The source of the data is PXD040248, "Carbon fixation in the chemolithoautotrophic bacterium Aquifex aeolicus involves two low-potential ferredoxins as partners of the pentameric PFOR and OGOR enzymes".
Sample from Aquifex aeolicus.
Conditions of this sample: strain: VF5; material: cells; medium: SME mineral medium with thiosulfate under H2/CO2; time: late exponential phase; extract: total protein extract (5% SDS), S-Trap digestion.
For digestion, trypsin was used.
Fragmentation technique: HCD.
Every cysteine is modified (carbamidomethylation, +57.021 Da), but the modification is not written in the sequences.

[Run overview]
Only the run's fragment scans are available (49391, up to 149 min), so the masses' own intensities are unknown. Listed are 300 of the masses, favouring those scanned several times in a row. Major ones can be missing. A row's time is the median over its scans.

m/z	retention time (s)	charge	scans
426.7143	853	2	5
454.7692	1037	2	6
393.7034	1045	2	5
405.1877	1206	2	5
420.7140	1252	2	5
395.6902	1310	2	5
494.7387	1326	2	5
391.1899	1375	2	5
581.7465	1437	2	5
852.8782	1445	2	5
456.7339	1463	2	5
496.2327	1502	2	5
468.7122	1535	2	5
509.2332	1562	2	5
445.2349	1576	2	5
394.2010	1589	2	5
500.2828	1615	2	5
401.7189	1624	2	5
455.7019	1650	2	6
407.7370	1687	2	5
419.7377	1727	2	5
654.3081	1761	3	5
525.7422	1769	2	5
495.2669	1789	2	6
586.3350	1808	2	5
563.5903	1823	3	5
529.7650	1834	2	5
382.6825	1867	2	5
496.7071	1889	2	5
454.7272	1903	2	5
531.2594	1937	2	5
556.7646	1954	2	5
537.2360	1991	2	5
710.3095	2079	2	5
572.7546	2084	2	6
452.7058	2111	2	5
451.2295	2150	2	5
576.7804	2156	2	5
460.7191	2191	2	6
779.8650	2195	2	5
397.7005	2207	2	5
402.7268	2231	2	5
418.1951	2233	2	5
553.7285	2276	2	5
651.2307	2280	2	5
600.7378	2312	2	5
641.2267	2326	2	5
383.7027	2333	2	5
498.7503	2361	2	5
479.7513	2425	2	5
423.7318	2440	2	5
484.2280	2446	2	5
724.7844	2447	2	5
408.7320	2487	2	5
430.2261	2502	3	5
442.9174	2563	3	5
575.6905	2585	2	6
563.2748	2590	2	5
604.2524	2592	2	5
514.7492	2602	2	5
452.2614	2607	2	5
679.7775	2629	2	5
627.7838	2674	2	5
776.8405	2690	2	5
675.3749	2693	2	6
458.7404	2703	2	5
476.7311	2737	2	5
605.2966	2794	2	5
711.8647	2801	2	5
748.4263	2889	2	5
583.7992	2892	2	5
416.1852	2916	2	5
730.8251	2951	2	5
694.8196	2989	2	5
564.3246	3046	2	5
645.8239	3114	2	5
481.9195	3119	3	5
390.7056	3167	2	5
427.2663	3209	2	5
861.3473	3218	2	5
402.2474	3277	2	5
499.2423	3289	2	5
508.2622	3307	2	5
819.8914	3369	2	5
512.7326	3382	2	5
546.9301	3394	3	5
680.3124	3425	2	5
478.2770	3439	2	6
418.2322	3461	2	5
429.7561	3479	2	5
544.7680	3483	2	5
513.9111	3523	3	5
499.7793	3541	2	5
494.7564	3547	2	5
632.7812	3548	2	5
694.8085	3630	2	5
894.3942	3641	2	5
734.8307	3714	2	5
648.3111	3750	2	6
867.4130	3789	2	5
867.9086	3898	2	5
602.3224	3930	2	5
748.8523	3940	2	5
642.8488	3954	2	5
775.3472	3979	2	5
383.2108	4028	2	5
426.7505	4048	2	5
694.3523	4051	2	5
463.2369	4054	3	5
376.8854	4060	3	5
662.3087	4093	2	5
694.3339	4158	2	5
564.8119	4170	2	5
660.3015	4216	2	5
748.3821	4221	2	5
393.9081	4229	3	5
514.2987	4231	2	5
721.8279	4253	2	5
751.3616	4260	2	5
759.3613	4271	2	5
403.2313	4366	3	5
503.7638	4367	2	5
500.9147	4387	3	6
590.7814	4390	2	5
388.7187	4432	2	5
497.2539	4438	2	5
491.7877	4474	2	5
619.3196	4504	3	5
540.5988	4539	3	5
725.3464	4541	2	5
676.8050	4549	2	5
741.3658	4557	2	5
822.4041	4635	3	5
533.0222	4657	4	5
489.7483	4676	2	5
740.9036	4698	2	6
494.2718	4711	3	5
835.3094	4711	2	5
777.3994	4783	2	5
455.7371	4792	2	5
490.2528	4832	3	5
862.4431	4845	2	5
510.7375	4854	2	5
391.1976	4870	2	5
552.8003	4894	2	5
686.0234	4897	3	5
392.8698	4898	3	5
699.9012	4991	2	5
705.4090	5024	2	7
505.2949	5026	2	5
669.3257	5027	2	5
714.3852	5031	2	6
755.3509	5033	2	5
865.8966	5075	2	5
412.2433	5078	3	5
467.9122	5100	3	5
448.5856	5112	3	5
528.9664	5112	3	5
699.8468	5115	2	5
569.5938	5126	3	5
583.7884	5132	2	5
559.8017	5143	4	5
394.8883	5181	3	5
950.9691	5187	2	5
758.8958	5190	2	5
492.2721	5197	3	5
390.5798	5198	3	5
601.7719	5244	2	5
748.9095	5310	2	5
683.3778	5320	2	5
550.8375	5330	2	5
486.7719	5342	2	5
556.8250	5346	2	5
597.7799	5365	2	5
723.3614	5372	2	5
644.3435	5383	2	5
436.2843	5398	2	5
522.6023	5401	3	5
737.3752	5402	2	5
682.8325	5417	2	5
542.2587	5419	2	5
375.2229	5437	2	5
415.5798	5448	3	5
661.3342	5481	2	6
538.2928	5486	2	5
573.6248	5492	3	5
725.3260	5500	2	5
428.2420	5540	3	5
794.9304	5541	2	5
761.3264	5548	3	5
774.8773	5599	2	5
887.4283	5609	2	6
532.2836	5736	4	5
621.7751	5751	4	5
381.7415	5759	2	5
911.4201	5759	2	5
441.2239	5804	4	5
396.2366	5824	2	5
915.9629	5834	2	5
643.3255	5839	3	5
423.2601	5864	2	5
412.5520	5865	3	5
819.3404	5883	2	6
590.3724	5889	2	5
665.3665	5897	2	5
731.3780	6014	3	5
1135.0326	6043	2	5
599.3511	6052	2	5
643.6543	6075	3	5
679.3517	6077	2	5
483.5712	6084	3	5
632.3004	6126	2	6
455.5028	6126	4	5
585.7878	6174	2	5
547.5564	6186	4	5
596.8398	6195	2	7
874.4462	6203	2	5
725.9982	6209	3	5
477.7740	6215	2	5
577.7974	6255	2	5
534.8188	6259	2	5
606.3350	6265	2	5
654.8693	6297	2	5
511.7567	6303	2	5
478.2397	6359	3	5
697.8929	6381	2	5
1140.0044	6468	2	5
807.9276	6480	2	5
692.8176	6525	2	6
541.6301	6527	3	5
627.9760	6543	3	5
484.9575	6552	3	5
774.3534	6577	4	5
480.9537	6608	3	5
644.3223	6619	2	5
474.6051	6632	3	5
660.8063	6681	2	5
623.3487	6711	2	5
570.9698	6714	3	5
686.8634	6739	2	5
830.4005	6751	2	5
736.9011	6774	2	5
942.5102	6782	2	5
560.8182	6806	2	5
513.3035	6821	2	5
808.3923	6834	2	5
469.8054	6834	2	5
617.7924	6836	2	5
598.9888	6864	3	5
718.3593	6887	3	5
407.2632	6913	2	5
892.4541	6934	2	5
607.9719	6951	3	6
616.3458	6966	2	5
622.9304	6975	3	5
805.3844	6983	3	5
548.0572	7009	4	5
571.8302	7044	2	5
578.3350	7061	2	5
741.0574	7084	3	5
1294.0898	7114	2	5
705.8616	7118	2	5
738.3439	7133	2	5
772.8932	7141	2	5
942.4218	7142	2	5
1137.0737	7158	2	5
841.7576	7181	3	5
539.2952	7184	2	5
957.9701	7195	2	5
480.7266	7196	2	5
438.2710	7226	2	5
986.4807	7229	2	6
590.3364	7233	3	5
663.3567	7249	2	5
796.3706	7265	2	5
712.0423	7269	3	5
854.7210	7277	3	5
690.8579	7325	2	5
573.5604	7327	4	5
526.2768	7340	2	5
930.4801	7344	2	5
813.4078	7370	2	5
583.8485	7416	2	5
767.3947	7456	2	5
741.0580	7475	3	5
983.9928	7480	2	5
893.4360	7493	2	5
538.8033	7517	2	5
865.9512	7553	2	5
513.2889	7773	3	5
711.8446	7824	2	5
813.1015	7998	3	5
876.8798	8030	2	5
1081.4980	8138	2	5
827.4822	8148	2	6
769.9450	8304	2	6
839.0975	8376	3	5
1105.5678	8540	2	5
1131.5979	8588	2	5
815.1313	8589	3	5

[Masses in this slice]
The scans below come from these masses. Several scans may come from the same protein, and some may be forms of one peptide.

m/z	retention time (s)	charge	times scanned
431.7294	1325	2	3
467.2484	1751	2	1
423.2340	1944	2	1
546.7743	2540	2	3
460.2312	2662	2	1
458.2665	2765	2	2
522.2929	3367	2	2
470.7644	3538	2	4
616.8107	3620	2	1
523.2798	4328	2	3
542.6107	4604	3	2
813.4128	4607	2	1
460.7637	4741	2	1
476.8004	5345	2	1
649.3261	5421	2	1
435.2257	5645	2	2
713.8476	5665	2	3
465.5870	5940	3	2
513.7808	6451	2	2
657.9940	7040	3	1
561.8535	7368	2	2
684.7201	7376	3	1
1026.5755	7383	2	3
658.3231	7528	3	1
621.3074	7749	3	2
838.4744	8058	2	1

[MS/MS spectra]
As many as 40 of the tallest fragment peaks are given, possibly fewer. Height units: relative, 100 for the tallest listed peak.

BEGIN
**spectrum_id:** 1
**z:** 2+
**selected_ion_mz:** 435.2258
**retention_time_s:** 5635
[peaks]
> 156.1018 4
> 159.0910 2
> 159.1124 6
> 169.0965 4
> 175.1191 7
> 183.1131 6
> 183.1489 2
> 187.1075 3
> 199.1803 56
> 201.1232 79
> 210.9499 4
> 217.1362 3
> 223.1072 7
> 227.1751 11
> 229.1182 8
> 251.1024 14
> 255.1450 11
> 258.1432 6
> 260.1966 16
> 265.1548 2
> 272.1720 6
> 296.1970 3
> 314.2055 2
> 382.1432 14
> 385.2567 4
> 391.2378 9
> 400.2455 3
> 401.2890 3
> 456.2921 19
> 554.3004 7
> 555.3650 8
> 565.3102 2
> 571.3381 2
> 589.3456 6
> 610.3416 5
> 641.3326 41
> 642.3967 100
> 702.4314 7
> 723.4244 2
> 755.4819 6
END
Match: DLSYMLK
Est. probability: 95%
Could also be: none
From: Cell division protein FtsA (ftsA, O66808)
Peak identities:
201.1232: a2
641.3326: y5
260.1966: y2
382.1432: internal SYM
391.2378: y3
229.1182: b2
554.3004: y4
Likely interfering peptide: LISVALPR, 2+, precursor 434.78. Ions: y1 175.1191, b2 227.1751, y2 272.1720, b3 314.2055, y3 385.2567, y4 456.2921, y5 555.3650, y6 642.3967, y7 755.4819

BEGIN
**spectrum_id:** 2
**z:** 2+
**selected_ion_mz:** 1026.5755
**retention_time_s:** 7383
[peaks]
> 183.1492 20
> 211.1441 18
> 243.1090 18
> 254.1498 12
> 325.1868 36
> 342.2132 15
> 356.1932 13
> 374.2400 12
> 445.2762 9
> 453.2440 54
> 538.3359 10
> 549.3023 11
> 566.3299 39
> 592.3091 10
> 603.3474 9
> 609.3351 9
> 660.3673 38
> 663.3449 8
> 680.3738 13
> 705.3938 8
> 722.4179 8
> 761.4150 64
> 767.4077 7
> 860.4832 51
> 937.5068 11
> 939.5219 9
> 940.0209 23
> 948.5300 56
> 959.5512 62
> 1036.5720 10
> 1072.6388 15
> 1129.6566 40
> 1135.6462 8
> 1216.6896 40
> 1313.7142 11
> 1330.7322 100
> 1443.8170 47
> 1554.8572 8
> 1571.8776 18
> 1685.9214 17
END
Match: GVPLNQINSGIVVTGGTANLK
Est. probability: 99%
Could also be: none
From: Cell division protein FtsA (ftsA, O66808)
Peak identities:
1330.7322: y14
761.4150: y8
959.5512: y10
948.5300: y19^2
453.2440: internal PLNQ
860.4832: y9
1443.8170: y15
1216.6896: y13
1129.6566: y12
566.3299: internal PLNQI
660.3673: y7
325.1868: internal PLN
940.0209: y19-NH3^2
183.1492: internal PL-CO
211.1441: internal PL
243.1090: internal NQ
1571.8776: y16
1685.9214: y17
1072.6388: y11
680.3738: internal PLNQIN
356.1932: internal LNQ
374.2400: y3
254.1498: b3
1313.7142: y14-NH3
592.3091: b6-NH3
609.3351: b6
603.3474: y6
445.2762: y4
939.5219: y19-H2O^2
1554.8572: y16-NH3
705.3938: b7-NH3
722.4179: b7

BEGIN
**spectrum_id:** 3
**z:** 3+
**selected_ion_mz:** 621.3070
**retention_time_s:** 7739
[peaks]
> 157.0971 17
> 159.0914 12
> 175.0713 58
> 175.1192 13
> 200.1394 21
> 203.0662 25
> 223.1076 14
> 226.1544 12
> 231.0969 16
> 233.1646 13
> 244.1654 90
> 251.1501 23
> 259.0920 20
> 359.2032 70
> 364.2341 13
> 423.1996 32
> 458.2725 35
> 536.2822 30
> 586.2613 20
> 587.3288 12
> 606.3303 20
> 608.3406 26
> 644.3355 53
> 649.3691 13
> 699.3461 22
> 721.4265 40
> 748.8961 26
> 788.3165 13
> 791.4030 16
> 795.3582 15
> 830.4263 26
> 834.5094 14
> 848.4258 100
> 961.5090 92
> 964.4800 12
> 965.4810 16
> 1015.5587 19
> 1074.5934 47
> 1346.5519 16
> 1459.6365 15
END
Match: DSYGDIHIIGFGEVPSR
Est. probability: 99%
Could also be: none
From: Cell division protein FtsA (ftsA, O66808)
Peak identities:
848.4258: y8
961.5090: y9
359.2032: y3
175.0713: a2
644.3355: y6
1074.5934: y10
458.2725: y4
423.1996: internal GDIH
748.8961: y14^2
830.4263: y15^2
203.0662: b2
251.1501: internal IH
606.3303: y11^2
791.4030: y7
788.3165: b7
175.1192: y1
364.2341: internal IHI

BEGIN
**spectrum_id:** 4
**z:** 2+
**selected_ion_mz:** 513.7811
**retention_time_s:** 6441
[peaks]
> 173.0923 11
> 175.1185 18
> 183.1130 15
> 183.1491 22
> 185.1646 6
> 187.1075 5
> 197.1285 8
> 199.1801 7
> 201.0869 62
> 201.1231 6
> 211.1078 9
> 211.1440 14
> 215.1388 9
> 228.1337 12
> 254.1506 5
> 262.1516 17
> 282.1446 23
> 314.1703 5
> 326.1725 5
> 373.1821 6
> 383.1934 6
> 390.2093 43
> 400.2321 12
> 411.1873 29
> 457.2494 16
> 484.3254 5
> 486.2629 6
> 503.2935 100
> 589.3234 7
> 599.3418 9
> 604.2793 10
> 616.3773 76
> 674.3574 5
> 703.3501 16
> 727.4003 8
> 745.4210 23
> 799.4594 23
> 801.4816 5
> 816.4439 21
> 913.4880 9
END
Match: [Gln->pyro-Glu]-QVAEIIQSR
Est. probability: 99%
Could also be: none
From: Cell division protein FtsA (ftsA, O66808)
Peak identities:
503.2935: y4
616.3773: y5
201.0869: internal AE
390.2093: y3
411.1873: b4
282.1446: b3
745.4210: y6
175.1185: y1
262.1516: y2
183.1130: a2
173.0923: internal AE-CO
211.1078: b2
373.1821: y3-NH3
486.2629: y4-NH3
383.1934: a4
314.1703: internal AEI
254.1506: a3

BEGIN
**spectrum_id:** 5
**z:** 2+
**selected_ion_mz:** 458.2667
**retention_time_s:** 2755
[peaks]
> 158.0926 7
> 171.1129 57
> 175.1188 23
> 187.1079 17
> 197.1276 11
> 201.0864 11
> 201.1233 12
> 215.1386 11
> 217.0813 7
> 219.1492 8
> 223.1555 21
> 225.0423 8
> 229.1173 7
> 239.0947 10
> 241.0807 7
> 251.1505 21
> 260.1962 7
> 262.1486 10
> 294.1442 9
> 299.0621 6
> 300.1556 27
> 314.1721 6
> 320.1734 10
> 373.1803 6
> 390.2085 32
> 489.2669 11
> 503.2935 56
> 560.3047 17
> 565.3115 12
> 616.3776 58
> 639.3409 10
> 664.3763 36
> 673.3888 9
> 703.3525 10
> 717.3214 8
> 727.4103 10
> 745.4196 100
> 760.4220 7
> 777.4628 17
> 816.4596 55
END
Compared with scan 4, this peptide measures about 111.03 Da lighter. Shared peaks include that scan's y1, y2, y3, y4, y5 and y6. Moved by the same mass: that scan's b3 to 171.1129 (b2 here), b4 to 300.1556 (b3 here).
Match: VAEIIQSR
Est. probability: 99%
Could also be: none
From: Cell division protein FtsA (ftsA, O66808)
Peak identities:
745.4196: y6
616.3776: y5
171.1129: b2
503.2935: y4
816.4596: y7
390.2085: y3
300.1556: b3
175.1188: y1
201.0864: internal AE
262.1486: y2
727.4103: y6-H2O
158.0926: y1-NH3
314.1721: internal AEI
373.1803: y3-NH3

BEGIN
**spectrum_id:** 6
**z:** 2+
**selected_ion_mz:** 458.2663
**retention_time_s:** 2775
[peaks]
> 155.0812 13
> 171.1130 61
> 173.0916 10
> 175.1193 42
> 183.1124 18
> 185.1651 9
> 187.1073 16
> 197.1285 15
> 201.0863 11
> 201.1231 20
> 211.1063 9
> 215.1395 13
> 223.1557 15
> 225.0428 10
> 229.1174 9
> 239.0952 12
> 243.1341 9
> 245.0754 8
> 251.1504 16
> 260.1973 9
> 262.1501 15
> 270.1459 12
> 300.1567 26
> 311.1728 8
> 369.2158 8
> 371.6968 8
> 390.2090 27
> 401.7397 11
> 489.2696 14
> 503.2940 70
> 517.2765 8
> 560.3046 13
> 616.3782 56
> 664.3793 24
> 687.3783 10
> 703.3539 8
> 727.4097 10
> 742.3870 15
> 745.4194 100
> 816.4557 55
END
The same precursor as scan 5 and at about the same time. Recurring here: scan 5's b3, y1, y2, y3, y4, y5, y6 and y7.
Match: VAEIIQSR
Est. probability: 99%
Could also be: none
From: Cell division protein FtsA (ftsA, O66808)
Peak identities:
745.4194: y6
503.2940: y4
171.1130: b2
616.3782: y5
816.4557: y7
175.1193: y1
390.2090: y3
300.1567: b3
262.1501: y2
215.1395: internal EI-CO
201.0863: internal AE
727.4097: y6-H2O
173.0916: internal AE-CO
243.1341: internal EI

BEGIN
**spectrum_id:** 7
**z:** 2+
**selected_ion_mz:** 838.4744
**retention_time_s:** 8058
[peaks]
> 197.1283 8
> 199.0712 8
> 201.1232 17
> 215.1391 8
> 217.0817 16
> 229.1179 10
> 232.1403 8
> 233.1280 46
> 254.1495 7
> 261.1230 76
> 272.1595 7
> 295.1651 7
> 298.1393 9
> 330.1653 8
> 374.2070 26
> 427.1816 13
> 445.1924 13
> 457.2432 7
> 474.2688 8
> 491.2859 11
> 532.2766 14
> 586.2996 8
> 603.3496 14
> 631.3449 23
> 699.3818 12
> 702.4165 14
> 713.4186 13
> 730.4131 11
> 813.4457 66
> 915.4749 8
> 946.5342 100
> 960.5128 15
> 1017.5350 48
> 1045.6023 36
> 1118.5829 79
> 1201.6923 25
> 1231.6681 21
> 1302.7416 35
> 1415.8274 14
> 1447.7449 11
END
Match: PYITGVVPFGGINITK
Est. probability: 90%
Could also be: none
From: Cell division protein FtsA (ftsA, O66808)
Peak identities:
946.5342: y9
261.1230: b2
233.1280: a2
1045.6023: y10
1302.7416: y13
374.2070: b3
1201.6923: y12
631.3449: b6
532.2766: b5
702.4165: y7
1415.8274: y14
603.3496: a6
730.4131: b7
586.2996: internal PFGGIN
215.1391: internal IT
197.1283: internal VP
272.1595: internal ITG
457.2432: b4-H2O
254.1495: internal ITG-H2O

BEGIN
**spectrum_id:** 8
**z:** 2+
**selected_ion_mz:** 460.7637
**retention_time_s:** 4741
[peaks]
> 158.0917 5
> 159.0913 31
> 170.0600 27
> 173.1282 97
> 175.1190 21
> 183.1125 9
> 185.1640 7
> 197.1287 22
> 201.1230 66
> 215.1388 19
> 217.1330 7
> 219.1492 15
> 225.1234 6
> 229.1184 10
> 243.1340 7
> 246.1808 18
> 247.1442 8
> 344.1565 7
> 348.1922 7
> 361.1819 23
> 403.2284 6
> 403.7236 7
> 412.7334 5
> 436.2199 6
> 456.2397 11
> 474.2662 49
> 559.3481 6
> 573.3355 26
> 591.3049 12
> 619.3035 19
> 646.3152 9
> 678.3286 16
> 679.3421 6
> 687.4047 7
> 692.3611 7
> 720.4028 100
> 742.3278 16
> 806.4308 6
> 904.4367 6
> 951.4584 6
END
Match: TVFVIGER
Est. probability: 99%
Could also be: none
From: Cell division protein FtsA (ftsA, O66808)
Peak identities:
720.4028: y6
173.1282: a2
201.1230: b2
474.2662: y4
573.3355: y5
361.1819: y3
175.1190: y1
219.1492: internal VF-CO
183.1125: b2-H2O
247.1442: internal VF
344.1565: y3-NH3
348.1922: b3
158.0917: y1-NH3

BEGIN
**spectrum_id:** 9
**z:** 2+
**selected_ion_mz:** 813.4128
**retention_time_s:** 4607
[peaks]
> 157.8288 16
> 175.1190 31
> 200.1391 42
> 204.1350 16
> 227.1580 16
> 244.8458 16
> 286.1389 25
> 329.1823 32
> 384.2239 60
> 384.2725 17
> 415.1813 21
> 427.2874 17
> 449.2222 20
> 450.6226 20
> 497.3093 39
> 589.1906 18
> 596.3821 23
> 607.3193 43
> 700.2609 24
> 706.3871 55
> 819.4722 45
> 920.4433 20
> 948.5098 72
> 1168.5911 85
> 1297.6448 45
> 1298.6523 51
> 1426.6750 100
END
Match: AKEEGYEIVYTAPR
Est. probability: 99%
Could also be: none
From: Cell division protein FtsA (ftsA, O66808)
Peak identities:
1426.6750: y12
1168.5911: y10
948.5098: y8
706.3871: y6
1298.6523: y11 13C
1297.6448: y11
819.4722: y7
607.3193: y5
200.1391: b2
329.1823: b3
175.1190: y1
920.4433: b8

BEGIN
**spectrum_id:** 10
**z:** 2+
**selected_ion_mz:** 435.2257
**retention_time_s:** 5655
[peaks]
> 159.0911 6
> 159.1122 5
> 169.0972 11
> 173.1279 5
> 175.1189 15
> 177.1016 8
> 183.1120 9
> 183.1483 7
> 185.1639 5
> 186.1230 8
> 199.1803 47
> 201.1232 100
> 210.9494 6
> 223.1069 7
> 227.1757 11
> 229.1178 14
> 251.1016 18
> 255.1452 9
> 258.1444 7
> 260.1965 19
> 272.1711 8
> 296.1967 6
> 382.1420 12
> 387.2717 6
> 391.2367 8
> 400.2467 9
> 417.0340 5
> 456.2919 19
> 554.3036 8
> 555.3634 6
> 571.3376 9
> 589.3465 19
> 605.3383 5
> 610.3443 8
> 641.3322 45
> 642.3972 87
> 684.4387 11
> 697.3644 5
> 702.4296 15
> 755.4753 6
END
The same precursor as scan 1 and at about the same time. Recurring here: scan 1's b2, y2, y3, y4 and y5.
Match: DLSYMLK
Est. probability: 95%
Could also be: none
From: Cell division protein FtsA (ftsA, O66808)
Peak identities:
201.1232: a2
641.3322: y5
260.1965: y2
229.1178: b2
382.1420: internal SYM
391.2367: y3
554.3036: y4
Likely interfering peptide: LISVALPR, 2+, precursor 434.78. Ions: y1 175.1189, b2 227.1757, y2 272.1711, y4 456.2919, y5 555.3634, y6 642.3972, y7 755.4753

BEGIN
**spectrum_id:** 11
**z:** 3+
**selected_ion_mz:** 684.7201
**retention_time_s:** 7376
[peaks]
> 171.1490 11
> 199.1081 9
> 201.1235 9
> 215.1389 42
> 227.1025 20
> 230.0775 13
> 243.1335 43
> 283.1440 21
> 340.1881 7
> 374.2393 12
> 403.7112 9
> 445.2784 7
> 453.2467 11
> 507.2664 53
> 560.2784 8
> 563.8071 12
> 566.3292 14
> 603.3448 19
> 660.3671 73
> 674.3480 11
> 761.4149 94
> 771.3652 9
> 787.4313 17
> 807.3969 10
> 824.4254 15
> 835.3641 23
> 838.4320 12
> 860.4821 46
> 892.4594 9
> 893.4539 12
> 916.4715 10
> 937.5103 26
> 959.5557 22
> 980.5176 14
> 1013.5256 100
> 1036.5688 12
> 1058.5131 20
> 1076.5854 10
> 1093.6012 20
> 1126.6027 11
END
Same neutral mass as scan 2, at another charge and at about the same time. Shared peaks include scan 2's y3, y4, y6, y7, y8, y9 and y10.
Match: GVPLNQINSGIVVTGGTANLK
Est. probability: 90%
Could also be: none
From: Cell division protein FtsA (ftsA, O66808)
Peak identities:
761.4149: y8
660.3671: y7
860.4821: y9
959.5557: y10
1093.6012: b11
603.3448: y6
566.3292: internal PLNQI
980.5176: b10
374.2393: y3
453.2467: internal PLNQ
445.2784: y4

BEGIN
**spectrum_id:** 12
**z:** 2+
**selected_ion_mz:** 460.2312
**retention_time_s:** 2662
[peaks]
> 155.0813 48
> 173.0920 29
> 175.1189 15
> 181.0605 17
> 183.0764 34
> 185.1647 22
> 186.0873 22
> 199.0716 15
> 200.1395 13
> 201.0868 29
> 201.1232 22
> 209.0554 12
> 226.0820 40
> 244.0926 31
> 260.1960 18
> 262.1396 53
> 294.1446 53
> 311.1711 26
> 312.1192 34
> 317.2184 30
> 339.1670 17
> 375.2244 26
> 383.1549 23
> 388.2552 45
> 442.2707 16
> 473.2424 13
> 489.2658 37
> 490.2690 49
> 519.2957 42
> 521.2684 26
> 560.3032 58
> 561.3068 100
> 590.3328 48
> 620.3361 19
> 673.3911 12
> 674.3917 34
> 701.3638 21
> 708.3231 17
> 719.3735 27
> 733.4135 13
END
Match: EAEAMAGLK
Est. probability: 99%
Could also be: none
From: Cell division protein FtsA (ftsA, O66808)
Peak identities:
590.3328: y6
388.2552: y4
519.2957: y5
183.0764: b2-H2O
312.1192: b3-H2O
317.2184: y3
173.0920: a2
201.0868: b2
719.3735: y7
383.1549: b4-H2O
701.3638: y7-H2O
260.1960: y2
Likely interfering peptide: ENIANLDK, 2+, precursor 458.74. Ions: b2 244.0926, y2 262.1396, y3 375.2244, y4 489.2658, y5 560.3032, y6 673.3911

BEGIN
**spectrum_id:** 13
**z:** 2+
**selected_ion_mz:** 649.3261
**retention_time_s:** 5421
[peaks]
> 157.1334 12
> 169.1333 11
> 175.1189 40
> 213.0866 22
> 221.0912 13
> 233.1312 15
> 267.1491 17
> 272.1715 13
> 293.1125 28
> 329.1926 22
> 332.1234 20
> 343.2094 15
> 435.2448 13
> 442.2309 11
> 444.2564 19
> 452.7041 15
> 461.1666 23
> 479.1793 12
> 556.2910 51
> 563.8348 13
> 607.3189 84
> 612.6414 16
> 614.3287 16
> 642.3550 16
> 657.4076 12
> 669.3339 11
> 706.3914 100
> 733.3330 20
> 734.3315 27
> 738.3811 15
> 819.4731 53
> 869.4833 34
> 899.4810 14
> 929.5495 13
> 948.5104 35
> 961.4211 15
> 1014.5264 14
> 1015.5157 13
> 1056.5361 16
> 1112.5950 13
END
Compared with scan 9, the neutral mass is about 328.17 Da lighter. Recurring here: scan 9's y1, y5, y6, y7 and y8.
Match: EGYEIVYTAPR
Est. probability: 99%
Could also be: none
From: Cell division protein FtsA (ftsA, O66808)
Peak identities:
706.3914: y6
607.3189: y5
819.4731: y7
556.2910: y9^2
175.1189: y1
948.5104: y8
293.1125: internal YE
461.1666: b4-H2O
332.1234: b3-H2O
444.2564: y4
343.2094: y3
272.1715: y2
221.0912: internal GY
479.1793: b4

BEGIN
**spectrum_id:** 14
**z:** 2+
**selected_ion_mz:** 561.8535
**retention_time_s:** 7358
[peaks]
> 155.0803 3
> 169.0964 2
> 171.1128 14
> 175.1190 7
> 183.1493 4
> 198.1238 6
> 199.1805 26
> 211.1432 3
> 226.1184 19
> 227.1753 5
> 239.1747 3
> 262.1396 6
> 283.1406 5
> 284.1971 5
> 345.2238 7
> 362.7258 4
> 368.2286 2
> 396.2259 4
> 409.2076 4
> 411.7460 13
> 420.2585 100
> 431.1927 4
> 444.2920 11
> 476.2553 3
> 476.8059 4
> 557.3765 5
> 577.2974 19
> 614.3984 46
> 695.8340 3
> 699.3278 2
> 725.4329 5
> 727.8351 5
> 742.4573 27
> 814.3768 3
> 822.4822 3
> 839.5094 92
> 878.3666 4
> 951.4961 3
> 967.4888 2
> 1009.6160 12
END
Match: IGLPQGIVGLR
Est. probability: 99%
Could also be: none
From: Cell division protein FtsA (ftsA, O66808)
Peak identities:
420.2585: y8^2
839.5094: y8
614.3984: y6
742.4573: y7
226.1184: internal PQ
171.1128: b2
411.7460: y8-NH3^2
1009.6160: y10
444.2920: y4
175.1190: y1
345.2238: y3
198.1238: internal PQ-CO
725.4329: y7-NH3
557.3765: y5
284.1971: b3
283.1406: internal PQG
183.1493: internal LP-CO
396.2259: internal GLPQ
211.1432: internal LP
822.4822: y8-NH3

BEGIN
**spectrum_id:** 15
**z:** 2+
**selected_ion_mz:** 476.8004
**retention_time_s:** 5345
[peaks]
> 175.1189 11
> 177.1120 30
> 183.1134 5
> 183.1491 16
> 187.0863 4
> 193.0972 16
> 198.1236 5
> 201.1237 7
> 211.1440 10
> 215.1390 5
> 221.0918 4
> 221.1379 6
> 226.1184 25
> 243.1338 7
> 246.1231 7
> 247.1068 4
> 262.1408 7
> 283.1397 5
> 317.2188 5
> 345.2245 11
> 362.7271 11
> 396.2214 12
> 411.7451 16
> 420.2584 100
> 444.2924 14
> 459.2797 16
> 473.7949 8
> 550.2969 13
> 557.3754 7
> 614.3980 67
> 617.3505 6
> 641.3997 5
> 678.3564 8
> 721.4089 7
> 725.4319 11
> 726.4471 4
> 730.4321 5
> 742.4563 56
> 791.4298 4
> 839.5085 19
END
Against scan 14, this peptide measures about 170.11 Da lighter. The peaks in common include that scan's y1, y3, y4, y5, y6, y7, y8 and y8^2.
Match: LPQGIVGLR
Est. probability: 99%
Could also be: none
From: Cell division protein FtsA (ftsA, O66808)
Peak identities:
420.2584: y8^2
614.3980: y6
742.4563: y7
226.1184: internal PQ
839.5085: y8
411.7451: y8-NH3^2
183.1491: a2
444.2924: y4
396.2214: b4
175.1189: y1
345.2245: y3
725.4319: y7-NH3
211.1440: b2
557.3754: y5
198.1236: internal PQ-CO
283.1397: internal PQG

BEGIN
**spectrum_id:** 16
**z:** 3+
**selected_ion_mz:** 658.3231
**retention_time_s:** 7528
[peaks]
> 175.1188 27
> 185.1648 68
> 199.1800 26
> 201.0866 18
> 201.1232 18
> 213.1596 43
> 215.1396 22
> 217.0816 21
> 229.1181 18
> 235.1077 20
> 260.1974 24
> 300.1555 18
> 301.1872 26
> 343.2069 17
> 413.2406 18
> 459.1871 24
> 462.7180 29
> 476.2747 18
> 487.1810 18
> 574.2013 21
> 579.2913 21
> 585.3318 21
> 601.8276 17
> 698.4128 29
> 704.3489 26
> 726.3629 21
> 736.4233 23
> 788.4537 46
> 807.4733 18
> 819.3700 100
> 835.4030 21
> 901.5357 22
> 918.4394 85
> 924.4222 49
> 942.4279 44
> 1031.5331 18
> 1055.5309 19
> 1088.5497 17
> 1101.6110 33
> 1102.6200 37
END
Match: VN[Deamidated]HGVAFESLVDDEDVVK
Est. probability: 80%
Could also be: none
From: Cell division protein FtsA (ftsA, O66808), if the peptide is right
Peak identities:
819.3700: y7
918.4394: y8
924.4222: b9-H2O
942.4279: b9
462.7180: b9-H2O^2
704.3489: y6
726.3629: b7
579.2913: b6
1055.5309: b10
1031.5331: y9

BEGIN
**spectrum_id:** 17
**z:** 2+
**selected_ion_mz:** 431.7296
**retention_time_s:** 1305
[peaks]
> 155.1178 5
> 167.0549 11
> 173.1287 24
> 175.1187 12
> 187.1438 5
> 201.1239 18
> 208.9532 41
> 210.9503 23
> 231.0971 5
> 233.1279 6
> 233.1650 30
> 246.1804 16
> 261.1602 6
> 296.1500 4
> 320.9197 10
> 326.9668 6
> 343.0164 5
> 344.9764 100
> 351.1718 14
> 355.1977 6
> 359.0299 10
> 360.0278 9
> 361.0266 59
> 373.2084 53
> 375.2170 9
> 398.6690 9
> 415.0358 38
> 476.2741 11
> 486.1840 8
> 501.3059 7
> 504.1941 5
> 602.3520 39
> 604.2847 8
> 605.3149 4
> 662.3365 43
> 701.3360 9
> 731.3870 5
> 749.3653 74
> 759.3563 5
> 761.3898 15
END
Match: LSGETEVK
Est. probability: 99%
Could also be: none
From: Sec-independent protein translocase protein TatA 2 (tatA2, O66478)
Peak identities:
749.3653: y7
662.3365: y6
173.1287: a2
201.1239: b2
246.1804: y2
476.2741: y4
375.2170: y3
605.3149: y5

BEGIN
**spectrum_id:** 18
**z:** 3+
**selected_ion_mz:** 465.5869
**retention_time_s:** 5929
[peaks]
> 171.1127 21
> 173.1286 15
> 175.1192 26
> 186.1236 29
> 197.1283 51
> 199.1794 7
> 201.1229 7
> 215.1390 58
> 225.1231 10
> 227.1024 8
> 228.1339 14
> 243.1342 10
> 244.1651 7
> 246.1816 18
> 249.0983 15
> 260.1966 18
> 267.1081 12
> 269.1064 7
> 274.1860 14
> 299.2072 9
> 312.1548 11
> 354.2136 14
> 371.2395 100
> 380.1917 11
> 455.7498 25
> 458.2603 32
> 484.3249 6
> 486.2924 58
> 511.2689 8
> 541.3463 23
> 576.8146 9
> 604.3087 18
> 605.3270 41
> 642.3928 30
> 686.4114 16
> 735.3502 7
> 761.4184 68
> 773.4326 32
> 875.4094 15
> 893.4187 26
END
Match: ELIEHMTGLPVR
Est. probability: 99%
Could also be: none
From: Cell division protein FtsA (ftsA, O66808)
Peak identities:
371.2395: y3
215.1390: a2
197.1283: internal PV
773.4326: y7
642.3928: y6
186.1236: y3^2
175.1192: y1
893.4187: b8-H2O
455.7498: y8^2
541.3463: y5
604.3087: b5-H2O
249.0983: internal EH-H2O
274.1860: y2
354.2136: y3-NH3
267.1081: internal EH
380.1917: internal IEH
225.1231: b2-H2O
243.1342: b2
576.8146: y10^2
511.2689: y9-H2O^2
269.1064: internal HM
735.3502: b6-H2O
484.3249: y4
Likely interfering peptide: GLGVFPDVK, 2+, precursor 466.27. Ions: b2 171.1127, b3 228.1339, y2 246.1816, y4 458.2603, y5 605.3270, y7 761.4184

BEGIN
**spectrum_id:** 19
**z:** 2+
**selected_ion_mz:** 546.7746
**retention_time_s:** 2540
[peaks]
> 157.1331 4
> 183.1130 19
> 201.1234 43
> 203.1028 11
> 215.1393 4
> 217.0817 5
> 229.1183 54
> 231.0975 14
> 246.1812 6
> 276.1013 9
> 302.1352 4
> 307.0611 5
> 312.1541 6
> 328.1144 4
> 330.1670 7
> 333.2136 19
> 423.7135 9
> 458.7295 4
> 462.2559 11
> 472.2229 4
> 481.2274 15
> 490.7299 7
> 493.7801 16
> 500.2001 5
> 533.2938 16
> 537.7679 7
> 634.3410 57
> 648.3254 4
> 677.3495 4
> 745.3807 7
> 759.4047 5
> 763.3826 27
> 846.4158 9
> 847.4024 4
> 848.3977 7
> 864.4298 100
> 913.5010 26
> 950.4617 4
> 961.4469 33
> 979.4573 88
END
Match: IDTETAESVK
Est. probability: 99%
Could also be: none
From: Cell division protein FtsA (ftsA, O66808)
Peak identities:
864.4298: y8
979.4573: y9
634.3410: y6
229.1183: b2
201.1234: a2
961.4469: y9-H2O
763.3826: y7
333.2136: y3
533.2938: y5
481.2274: y9-H2O^2
231.0975: internal TE
462.2559: y4
203.1028: internal TE-CO
846.4158: y8-H2O
423.7135: y8-H2O^2
330.1670: b3
537.7679: parent-H2O^2
312.1541: b3-H2O
246.1812: y2
217.0817: internal DT
302.1352: internal ETA
847.4024: y8-NH3

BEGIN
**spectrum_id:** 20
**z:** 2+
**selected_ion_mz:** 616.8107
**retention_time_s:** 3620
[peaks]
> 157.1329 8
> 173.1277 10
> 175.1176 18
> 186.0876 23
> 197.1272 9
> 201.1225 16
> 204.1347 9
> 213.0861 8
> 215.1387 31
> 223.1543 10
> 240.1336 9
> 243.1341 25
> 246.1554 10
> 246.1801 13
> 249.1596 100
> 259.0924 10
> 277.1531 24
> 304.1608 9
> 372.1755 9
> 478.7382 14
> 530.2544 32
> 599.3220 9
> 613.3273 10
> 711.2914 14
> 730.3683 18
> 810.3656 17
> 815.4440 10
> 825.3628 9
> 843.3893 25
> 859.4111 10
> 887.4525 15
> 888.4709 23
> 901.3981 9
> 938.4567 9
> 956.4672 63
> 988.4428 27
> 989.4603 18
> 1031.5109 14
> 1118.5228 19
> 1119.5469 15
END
Match: YILDDHTEVK
Est. probability: 90%
Could also be: none
From: Cell division protein FtsA (ftsA, O66808)
Peak identities:
249.1596: a2
956.4672: y8
843.3893: y7
277.1531: b2
478.7382: y8^2
246.1801: y2
613.3273: y5
938.4567: y8-H2O
825.3628: y7-H2O

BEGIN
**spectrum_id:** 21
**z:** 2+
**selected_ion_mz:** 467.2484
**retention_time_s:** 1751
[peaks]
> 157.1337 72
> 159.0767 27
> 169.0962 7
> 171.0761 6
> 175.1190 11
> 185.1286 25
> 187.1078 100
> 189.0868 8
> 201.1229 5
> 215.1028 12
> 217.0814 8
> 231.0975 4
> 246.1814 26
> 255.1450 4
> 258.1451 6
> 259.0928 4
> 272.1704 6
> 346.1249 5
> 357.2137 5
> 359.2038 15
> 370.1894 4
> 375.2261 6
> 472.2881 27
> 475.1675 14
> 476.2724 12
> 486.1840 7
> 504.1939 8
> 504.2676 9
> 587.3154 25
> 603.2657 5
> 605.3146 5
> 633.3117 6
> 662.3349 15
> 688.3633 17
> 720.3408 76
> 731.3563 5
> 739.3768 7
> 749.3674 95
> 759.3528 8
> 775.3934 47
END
Compared with scan 17, the neutral mass is about 71.04 Da heavier. The peaks in common include scan 17's y2, y3, y4, y5, y6 and y7.
Match: ALSGETEVK
Est. probability: 99%
Could also be: none
From: Sec-independent protein translocase protein TatA 2 (tatA2, O66478)
Peak identities:
749.3674: y7
157.1337: a2
246.1814: y2
185.1286: b2
662.3349: y6
476.2724: y4
375.2261: y3
258.1451: internal LSG
357.2137: y3-H2O
731.3563: y7-H2O
605.3146: y5

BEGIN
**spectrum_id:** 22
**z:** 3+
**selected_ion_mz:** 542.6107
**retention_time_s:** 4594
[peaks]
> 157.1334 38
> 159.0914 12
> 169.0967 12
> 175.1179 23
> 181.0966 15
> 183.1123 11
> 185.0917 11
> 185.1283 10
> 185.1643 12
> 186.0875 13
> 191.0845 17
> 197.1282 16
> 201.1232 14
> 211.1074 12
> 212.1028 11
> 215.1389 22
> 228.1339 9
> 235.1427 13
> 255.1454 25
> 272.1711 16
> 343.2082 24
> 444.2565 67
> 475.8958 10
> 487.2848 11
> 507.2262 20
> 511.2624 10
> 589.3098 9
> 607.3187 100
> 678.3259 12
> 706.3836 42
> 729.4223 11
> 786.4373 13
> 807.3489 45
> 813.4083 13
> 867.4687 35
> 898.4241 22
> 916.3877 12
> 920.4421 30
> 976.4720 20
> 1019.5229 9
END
Same neutral mass as scan 9, at another charge and at about the same time. Recurring here: scan 9's b8, y1, y5 and y6.
Match: AKEEGYEIVYTAPR
Est. probability: 99%
Could also be: none
From: Cell division protein FtsA (ftsA, O66808)
Peak identities:
607.3187: y5
444.2565: y4
807.3489: b7
706.3836: y6
920.4421: b8
255.1454: y2-NH3
343.2082: y3
175.1179: y1
272.1711: y2
813.4083: parent^2
169.0967: internal AP
183.1123: b2-NH3
589.3098: y5-H2O

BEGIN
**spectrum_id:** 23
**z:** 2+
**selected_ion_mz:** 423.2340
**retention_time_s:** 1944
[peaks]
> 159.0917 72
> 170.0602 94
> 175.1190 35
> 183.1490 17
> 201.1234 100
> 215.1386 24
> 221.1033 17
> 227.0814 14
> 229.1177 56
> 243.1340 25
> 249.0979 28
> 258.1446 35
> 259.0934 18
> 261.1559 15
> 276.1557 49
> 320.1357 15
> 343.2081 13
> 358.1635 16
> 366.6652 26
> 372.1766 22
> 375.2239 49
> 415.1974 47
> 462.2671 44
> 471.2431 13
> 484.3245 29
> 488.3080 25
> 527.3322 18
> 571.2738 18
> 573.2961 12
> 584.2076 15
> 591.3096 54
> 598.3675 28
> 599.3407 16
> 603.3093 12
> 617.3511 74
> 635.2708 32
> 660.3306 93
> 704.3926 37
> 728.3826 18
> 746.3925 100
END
Match: VEEIVEK
Est. probability: 90%
Could also be: none
From: Cell division protein FtsA (ftsA, O66808)
Peak identities:
746.3925: y6
201.1234: a2
617.3511: y5
229.1177: b2
375.2239: y3
276.1557: y2
258.1446: y2-H2O
488.3080: y4
372.1766: internal EEI
728.3826: y6-H2O
599.3407: y5-H2O
358.1635: b3
471.2431: b4

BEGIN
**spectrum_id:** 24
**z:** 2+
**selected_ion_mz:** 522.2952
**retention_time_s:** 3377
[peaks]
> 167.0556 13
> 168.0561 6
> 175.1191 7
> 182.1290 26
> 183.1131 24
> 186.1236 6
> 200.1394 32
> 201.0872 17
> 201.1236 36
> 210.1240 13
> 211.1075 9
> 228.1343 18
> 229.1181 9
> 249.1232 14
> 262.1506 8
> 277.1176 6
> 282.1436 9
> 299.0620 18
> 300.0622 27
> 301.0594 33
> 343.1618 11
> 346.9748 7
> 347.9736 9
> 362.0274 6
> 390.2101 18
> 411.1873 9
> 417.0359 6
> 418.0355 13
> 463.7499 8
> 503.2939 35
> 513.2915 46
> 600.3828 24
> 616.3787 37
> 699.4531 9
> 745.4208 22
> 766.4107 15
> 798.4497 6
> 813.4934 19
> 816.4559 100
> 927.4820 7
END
Relative to scan 4, the neutral mass is about 17.03 Da heavier. Recurring here: that scan's y1, y2, y3, y4, y5 and y6. Shifted by that mass: that scan's b2 to 228.1343.
Match: QVAEIIQSR
Est. probability: 99%
Could also be: none
From: Cell division protein FtsA (ftsA, O66808)
Peak identities:
816.4559: y7
513.2915: parent-H2O^2
616.3787: y5
503.2939: y4
200.1394: a2
745.4208: y6
228.1343: b2
390.2101: y3
201.0872: internal AE
210.1240: b2-H2O
411.1873: b4-NH3
211.1075: b2-NH3
282.1436: b3-NH3
262.1506: y2
175.1191: y1
798.4497: y7-H2O

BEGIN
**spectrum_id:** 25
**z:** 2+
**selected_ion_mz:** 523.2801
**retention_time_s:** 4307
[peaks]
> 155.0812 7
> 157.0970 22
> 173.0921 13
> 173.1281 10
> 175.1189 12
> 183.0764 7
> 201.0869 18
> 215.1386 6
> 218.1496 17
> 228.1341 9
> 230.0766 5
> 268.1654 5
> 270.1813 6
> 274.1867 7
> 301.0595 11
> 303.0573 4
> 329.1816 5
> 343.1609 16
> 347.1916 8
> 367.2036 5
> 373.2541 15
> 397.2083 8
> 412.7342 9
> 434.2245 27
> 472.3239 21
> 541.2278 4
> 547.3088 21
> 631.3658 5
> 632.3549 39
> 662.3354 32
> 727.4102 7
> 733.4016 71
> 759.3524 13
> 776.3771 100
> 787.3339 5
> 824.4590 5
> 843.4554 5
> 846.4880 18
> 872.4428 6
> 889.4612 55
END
Match: GVINDLSEAK
Est. probability: 99%
Could also be: none
From: Cell division protein FtsA (ftsA, O66808)
Peak identities:
776.3771: y7
889.4612: y8
662.3354: y6
434.2245: y4
157.0970: b2
547.3088: y5
201.0869: internal EA
218.1496: y2
343.1609: internal IND
173.0921: internal EA-CO
759.3524: y7-NH3
228.1341: internal IN
347.1916: y3
183.0764: internal EA-H2O
270.1813: b3
872.4428: y8-NH3
230.0766: internal ND
329.1816: y3-H2O

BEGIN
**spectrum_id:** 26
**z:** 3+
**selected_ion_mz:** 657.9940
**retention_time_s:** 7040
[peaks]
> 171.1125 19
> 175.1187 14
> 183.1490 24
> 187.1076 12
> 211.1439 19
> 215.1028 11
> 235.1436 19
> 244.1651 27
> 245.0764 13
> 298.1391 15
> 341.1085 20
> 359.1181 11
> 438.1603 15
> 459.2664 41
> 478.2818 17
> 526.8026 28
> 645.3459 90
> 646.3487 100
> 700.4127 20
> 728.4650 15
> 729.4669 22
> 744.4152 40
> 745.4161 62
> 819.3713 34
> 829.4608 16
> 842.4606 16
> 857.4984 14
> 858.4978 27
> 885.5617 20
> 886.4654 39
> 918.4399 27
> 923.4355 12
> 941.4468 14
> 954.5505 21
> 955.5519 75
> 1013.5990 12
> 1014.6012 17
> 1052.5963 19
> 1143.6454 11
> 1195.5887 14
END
Match: VNHGVAFESLVDDEDVVK
Est. probability: 60%
Could also be: none
From: Cell division protein FtsA (ftsA, O66808), if the peptide is right
Peak identities:
819.3713: y7
918.4399: y8
941.4468: b9
923.4355: b9-H2O

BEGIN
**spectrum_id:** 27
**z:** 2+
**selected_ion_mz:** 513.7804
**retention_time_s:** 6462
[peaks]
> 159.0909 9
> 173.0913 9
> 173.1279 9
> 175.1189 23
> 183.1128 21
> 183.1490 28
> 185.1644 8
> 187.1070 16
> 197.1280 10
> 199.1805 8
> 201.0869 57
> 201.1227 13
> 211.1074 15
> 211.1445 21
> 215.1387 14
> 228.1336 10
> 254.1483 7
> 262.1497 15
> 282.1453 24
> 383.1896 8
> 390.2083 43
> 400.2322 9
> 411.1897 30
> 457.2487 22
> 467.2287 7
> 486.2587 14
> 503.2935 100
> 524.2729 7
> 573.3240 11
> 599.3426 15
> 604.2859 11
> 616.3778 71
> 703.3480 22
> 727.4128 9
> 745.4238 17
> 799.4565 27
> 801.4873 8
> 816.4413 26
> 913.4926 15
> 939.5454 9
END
Same precursor as scan 4 and at about the same time. Shared peaks include scan 4's b3, b4, y1, y2, y3, y4, y5 and y6.
Match: [Gln->pyro-Glu]-QVAEIIQSR
Est. probability: 99%
Could also be: none
From: Cell division protein FtsA (ftsA, O66808)
Peak identities:
503.2935: y4
616.3778: y5
201.0869: internal AE
390.2083: y3
411.1897: b4
282.1453: b3
175.1189: y1
183.1128: a2
745.4238: y6
599.3426: y5-NH3
262.1497: y2
211.1074: b2
486.2587: y4-NH3
173.0913: internal AE-CO
727.4128: y6-H2O
383.1896: a4
254.1483: a3
524.2729: b5

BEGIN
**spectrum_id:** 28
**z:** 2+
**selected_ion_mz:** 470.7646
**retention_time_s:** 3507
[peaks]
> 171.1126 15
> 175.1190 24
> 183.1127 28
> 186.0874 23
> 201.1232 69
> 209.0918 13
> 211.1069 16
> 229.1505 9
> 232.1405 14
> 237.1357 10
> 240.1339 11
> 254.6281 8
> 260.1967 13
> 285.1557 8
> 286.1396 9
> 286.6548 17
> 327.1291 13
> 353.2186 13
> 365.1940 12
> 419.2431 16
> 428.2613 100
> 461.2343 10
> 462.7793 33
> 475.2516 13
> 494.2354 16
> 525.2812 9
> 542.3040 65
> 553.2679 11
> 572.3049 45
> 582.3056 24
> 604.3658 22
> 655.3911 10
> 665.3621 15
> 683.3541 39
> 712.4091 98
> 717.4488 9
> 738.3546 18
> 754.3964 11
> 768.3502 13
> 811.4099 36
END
Match: EVGLNPVGR
Est. probability: 99%
Could also be: none
From: Cell division protein FtsA (ftsA, O66808)
Peak identities:
428.2613: y4
712.4091: y7
201.1232: a2
542.3040: y5
175.1190: y1
211.1069: b2-H2O
171.1126: internal GL
232.1405: y2
655.3911: y6
525.2812: y5-NH3
286.1396: b3
285.1557: internal GLN

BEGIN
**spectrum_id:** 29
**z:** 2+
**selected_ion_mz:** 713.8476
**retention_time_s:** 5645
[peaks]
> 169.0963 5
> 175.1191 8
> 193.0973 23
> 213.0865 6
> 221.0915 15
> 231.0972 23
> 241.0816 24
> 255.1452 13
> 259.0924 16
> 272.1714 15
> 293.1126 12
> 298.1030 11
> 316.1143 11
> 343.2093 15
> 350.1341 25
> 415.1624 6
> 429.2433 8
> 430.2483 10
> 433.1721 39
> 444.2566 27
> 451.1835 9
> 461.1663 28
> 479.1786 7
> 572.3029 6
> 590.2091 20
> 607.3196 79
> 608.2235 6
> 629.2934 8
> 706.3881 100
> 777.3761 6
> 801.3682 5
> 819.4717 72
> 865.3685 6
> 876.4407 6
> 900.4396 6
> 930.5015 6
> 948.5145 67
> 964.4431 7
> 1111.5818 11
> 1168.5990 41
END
Compared with scan 13, this peptide measures about 129.04 Da heavier. The peaks in common include that scan's y1, y2, y3, y4, y5, y6, y7 and y8. Moved by the same mass: scan 13's b4 to 608.2235 (b5 here).
Match: EEGYEIVYTAPR
Est. probability: 99%
Could also be: none
From: Cell division protein FtsA (ftsA, O66808)
Peak identities:
706.3881: y6
607.3196: y5
819.4717: y7
948.5145: y8
1168.5990: y10
461.1663: b4-H2O
444.2566: y4
350.1341: internal EGY
241.0816: b2-H2O
193.0973: internal GY-CO
231.0972: a2
590.2091: b5-H2O
259.0924: b2
272.1714: y2
343.2093: y3
221.0915: internal GY
255.1452: y2-NH3
293.1126: internal YE
1111.5818: y9
316.1143: b3
298.1030: b3-H2O
451.1835: a4
175.1191: y1
479.1786: b4
930.5015: y8-H2O
608.2235: b5
169.0963: internal AP

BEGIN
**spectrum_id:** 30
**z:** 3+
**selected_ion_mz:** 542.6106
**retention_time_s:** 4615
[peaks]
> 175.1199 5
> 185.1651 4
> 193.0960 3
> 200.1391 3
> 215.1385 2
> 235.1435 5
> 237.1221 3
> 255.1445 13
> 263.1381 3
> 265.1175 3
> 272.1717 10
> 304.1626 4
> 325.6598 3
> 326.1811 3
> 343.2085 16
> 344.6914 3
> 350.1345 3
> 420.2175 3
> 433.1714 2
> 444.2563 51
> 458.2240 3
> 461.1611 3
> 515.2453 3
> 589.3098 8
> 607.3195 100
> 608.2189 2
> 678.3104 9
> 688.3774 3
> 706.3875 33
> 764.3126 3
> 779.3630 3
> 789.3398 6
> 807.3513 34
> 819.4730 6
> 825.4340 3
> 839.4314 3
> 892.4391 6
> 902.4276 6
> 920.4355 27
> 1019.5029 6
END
Same precursor as scan 22 and at about the same time. Recurring here: scan 22's b7, b8, y1, y2, y3, y4, y5 and y6.
Match: AKEEGYEIVYTAPR
Est. probability: 99%
Could also be: none
From: Cell division protein FtsA (ftsA, O66808)
Peak identities:
607.3195: y5
444.2563: y4
807.3513: b7
706.3875: y6
920.4355: b8
343.2085: y3
255.1445: y2-NH3
272.1717: y2
678.3104: b6
589.3098: y5-H2O
789.3398: b7-H2O
1019.5029: b9
819.4730: y7
892.4391: a8
902.4276: b8-H2O
175.1199: y1
235.1435: internal VY-CO
304.1626: y5^2
200.1391: b2
326.1811: y3-NH3
458.2240: b4
350.1345: internal EGY
265.1175: internal YT
263.1381: internal VY
515.2453: b5
688.3774: y6-H2O
237.1221: internal YT-CO
344.6914: y6-H2O^2

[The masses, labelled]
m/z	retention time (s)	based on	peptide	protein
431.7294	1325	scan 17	LSGETEVK	tatA2
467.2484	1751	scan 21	ALSGETEVK	tatA2
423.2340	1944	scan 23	VEEIVEK	ftsA
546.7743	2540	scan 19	IDTETAESVK	ftsA
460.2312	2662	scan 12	EAEAMAGLK	ftsA
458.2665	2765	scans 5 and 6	VAEIIQSR	ftsA
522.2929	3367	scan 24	QVAEIIQSR	ftsA
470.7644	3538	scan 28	EVGLNPVGR	ftsA
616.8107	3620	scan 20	YILDDHTEVK	ftsA
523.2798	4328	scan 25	GVINDLSEAK	ftsA
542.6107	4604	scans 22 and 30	AKEEGYEIVYTAPR	ftsA
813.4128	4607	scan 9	AKEEGYEIVYTAPR	ftsA
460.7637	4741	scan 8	TVFVIGER	ftsA
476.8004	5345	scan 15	LPQGIVGLR	ftsA
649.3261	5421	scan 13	EGYEIVYTAPR	ftsA
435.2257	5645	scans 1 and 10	DLSYMLK	ftsA
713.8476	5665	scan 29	EEGYEIVYTAPR	ftsA
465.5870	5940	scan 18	ELIEHMTGLPVR	ftsA
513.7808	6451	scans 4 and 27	[Gln->pyro-Glu]-QVAEIIQSR	ftsA
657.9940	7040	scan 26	VNHGVAFESLVDDEDVVK (uncertain)	ftsA, if the peptide is right
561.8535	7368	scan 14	IGLPQGIVGLR	ftsA
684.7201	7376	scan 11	GVPLNQINSGIVVTGGTANLK	ftsA
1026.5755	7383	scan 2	GVPLNQINSGIVVTGGTANLK	ftsA
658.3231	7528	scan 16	VN[Deamidated]HGVAFESLVDDEDVVK (uncertain)	ftsA, if the peptide is right
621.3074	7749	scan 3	DSYGDIHIIGFGEVPSR	ftsA
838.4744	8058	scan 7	PYITGVVPFGGINITK	ftsA

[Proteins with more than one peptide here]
- Scans 1, 2, 3, 4, 5, 6, 7, 8, 9, 10, 11, 12, 13, 14, 15, 18, 19, 20, 22, 23, 24, 25, 27, 28, 29 and 30: 19 peptides of Cell division protein FtsA (ftsA, O66808). These scans cover residues 14-38, 43-52, 61-69, 121-134, 136-145, 178-186, 227-259, 293-308, 317-337 and 341-363 of its 416 residues. Scans 16 and 26 may belong here too.
- Scans 17 and 21: 2 peptides of Sec-independent protein translocase protein TatA 2 (tatA2, O66478). These scans cover residues 44-52 of its 77 residues.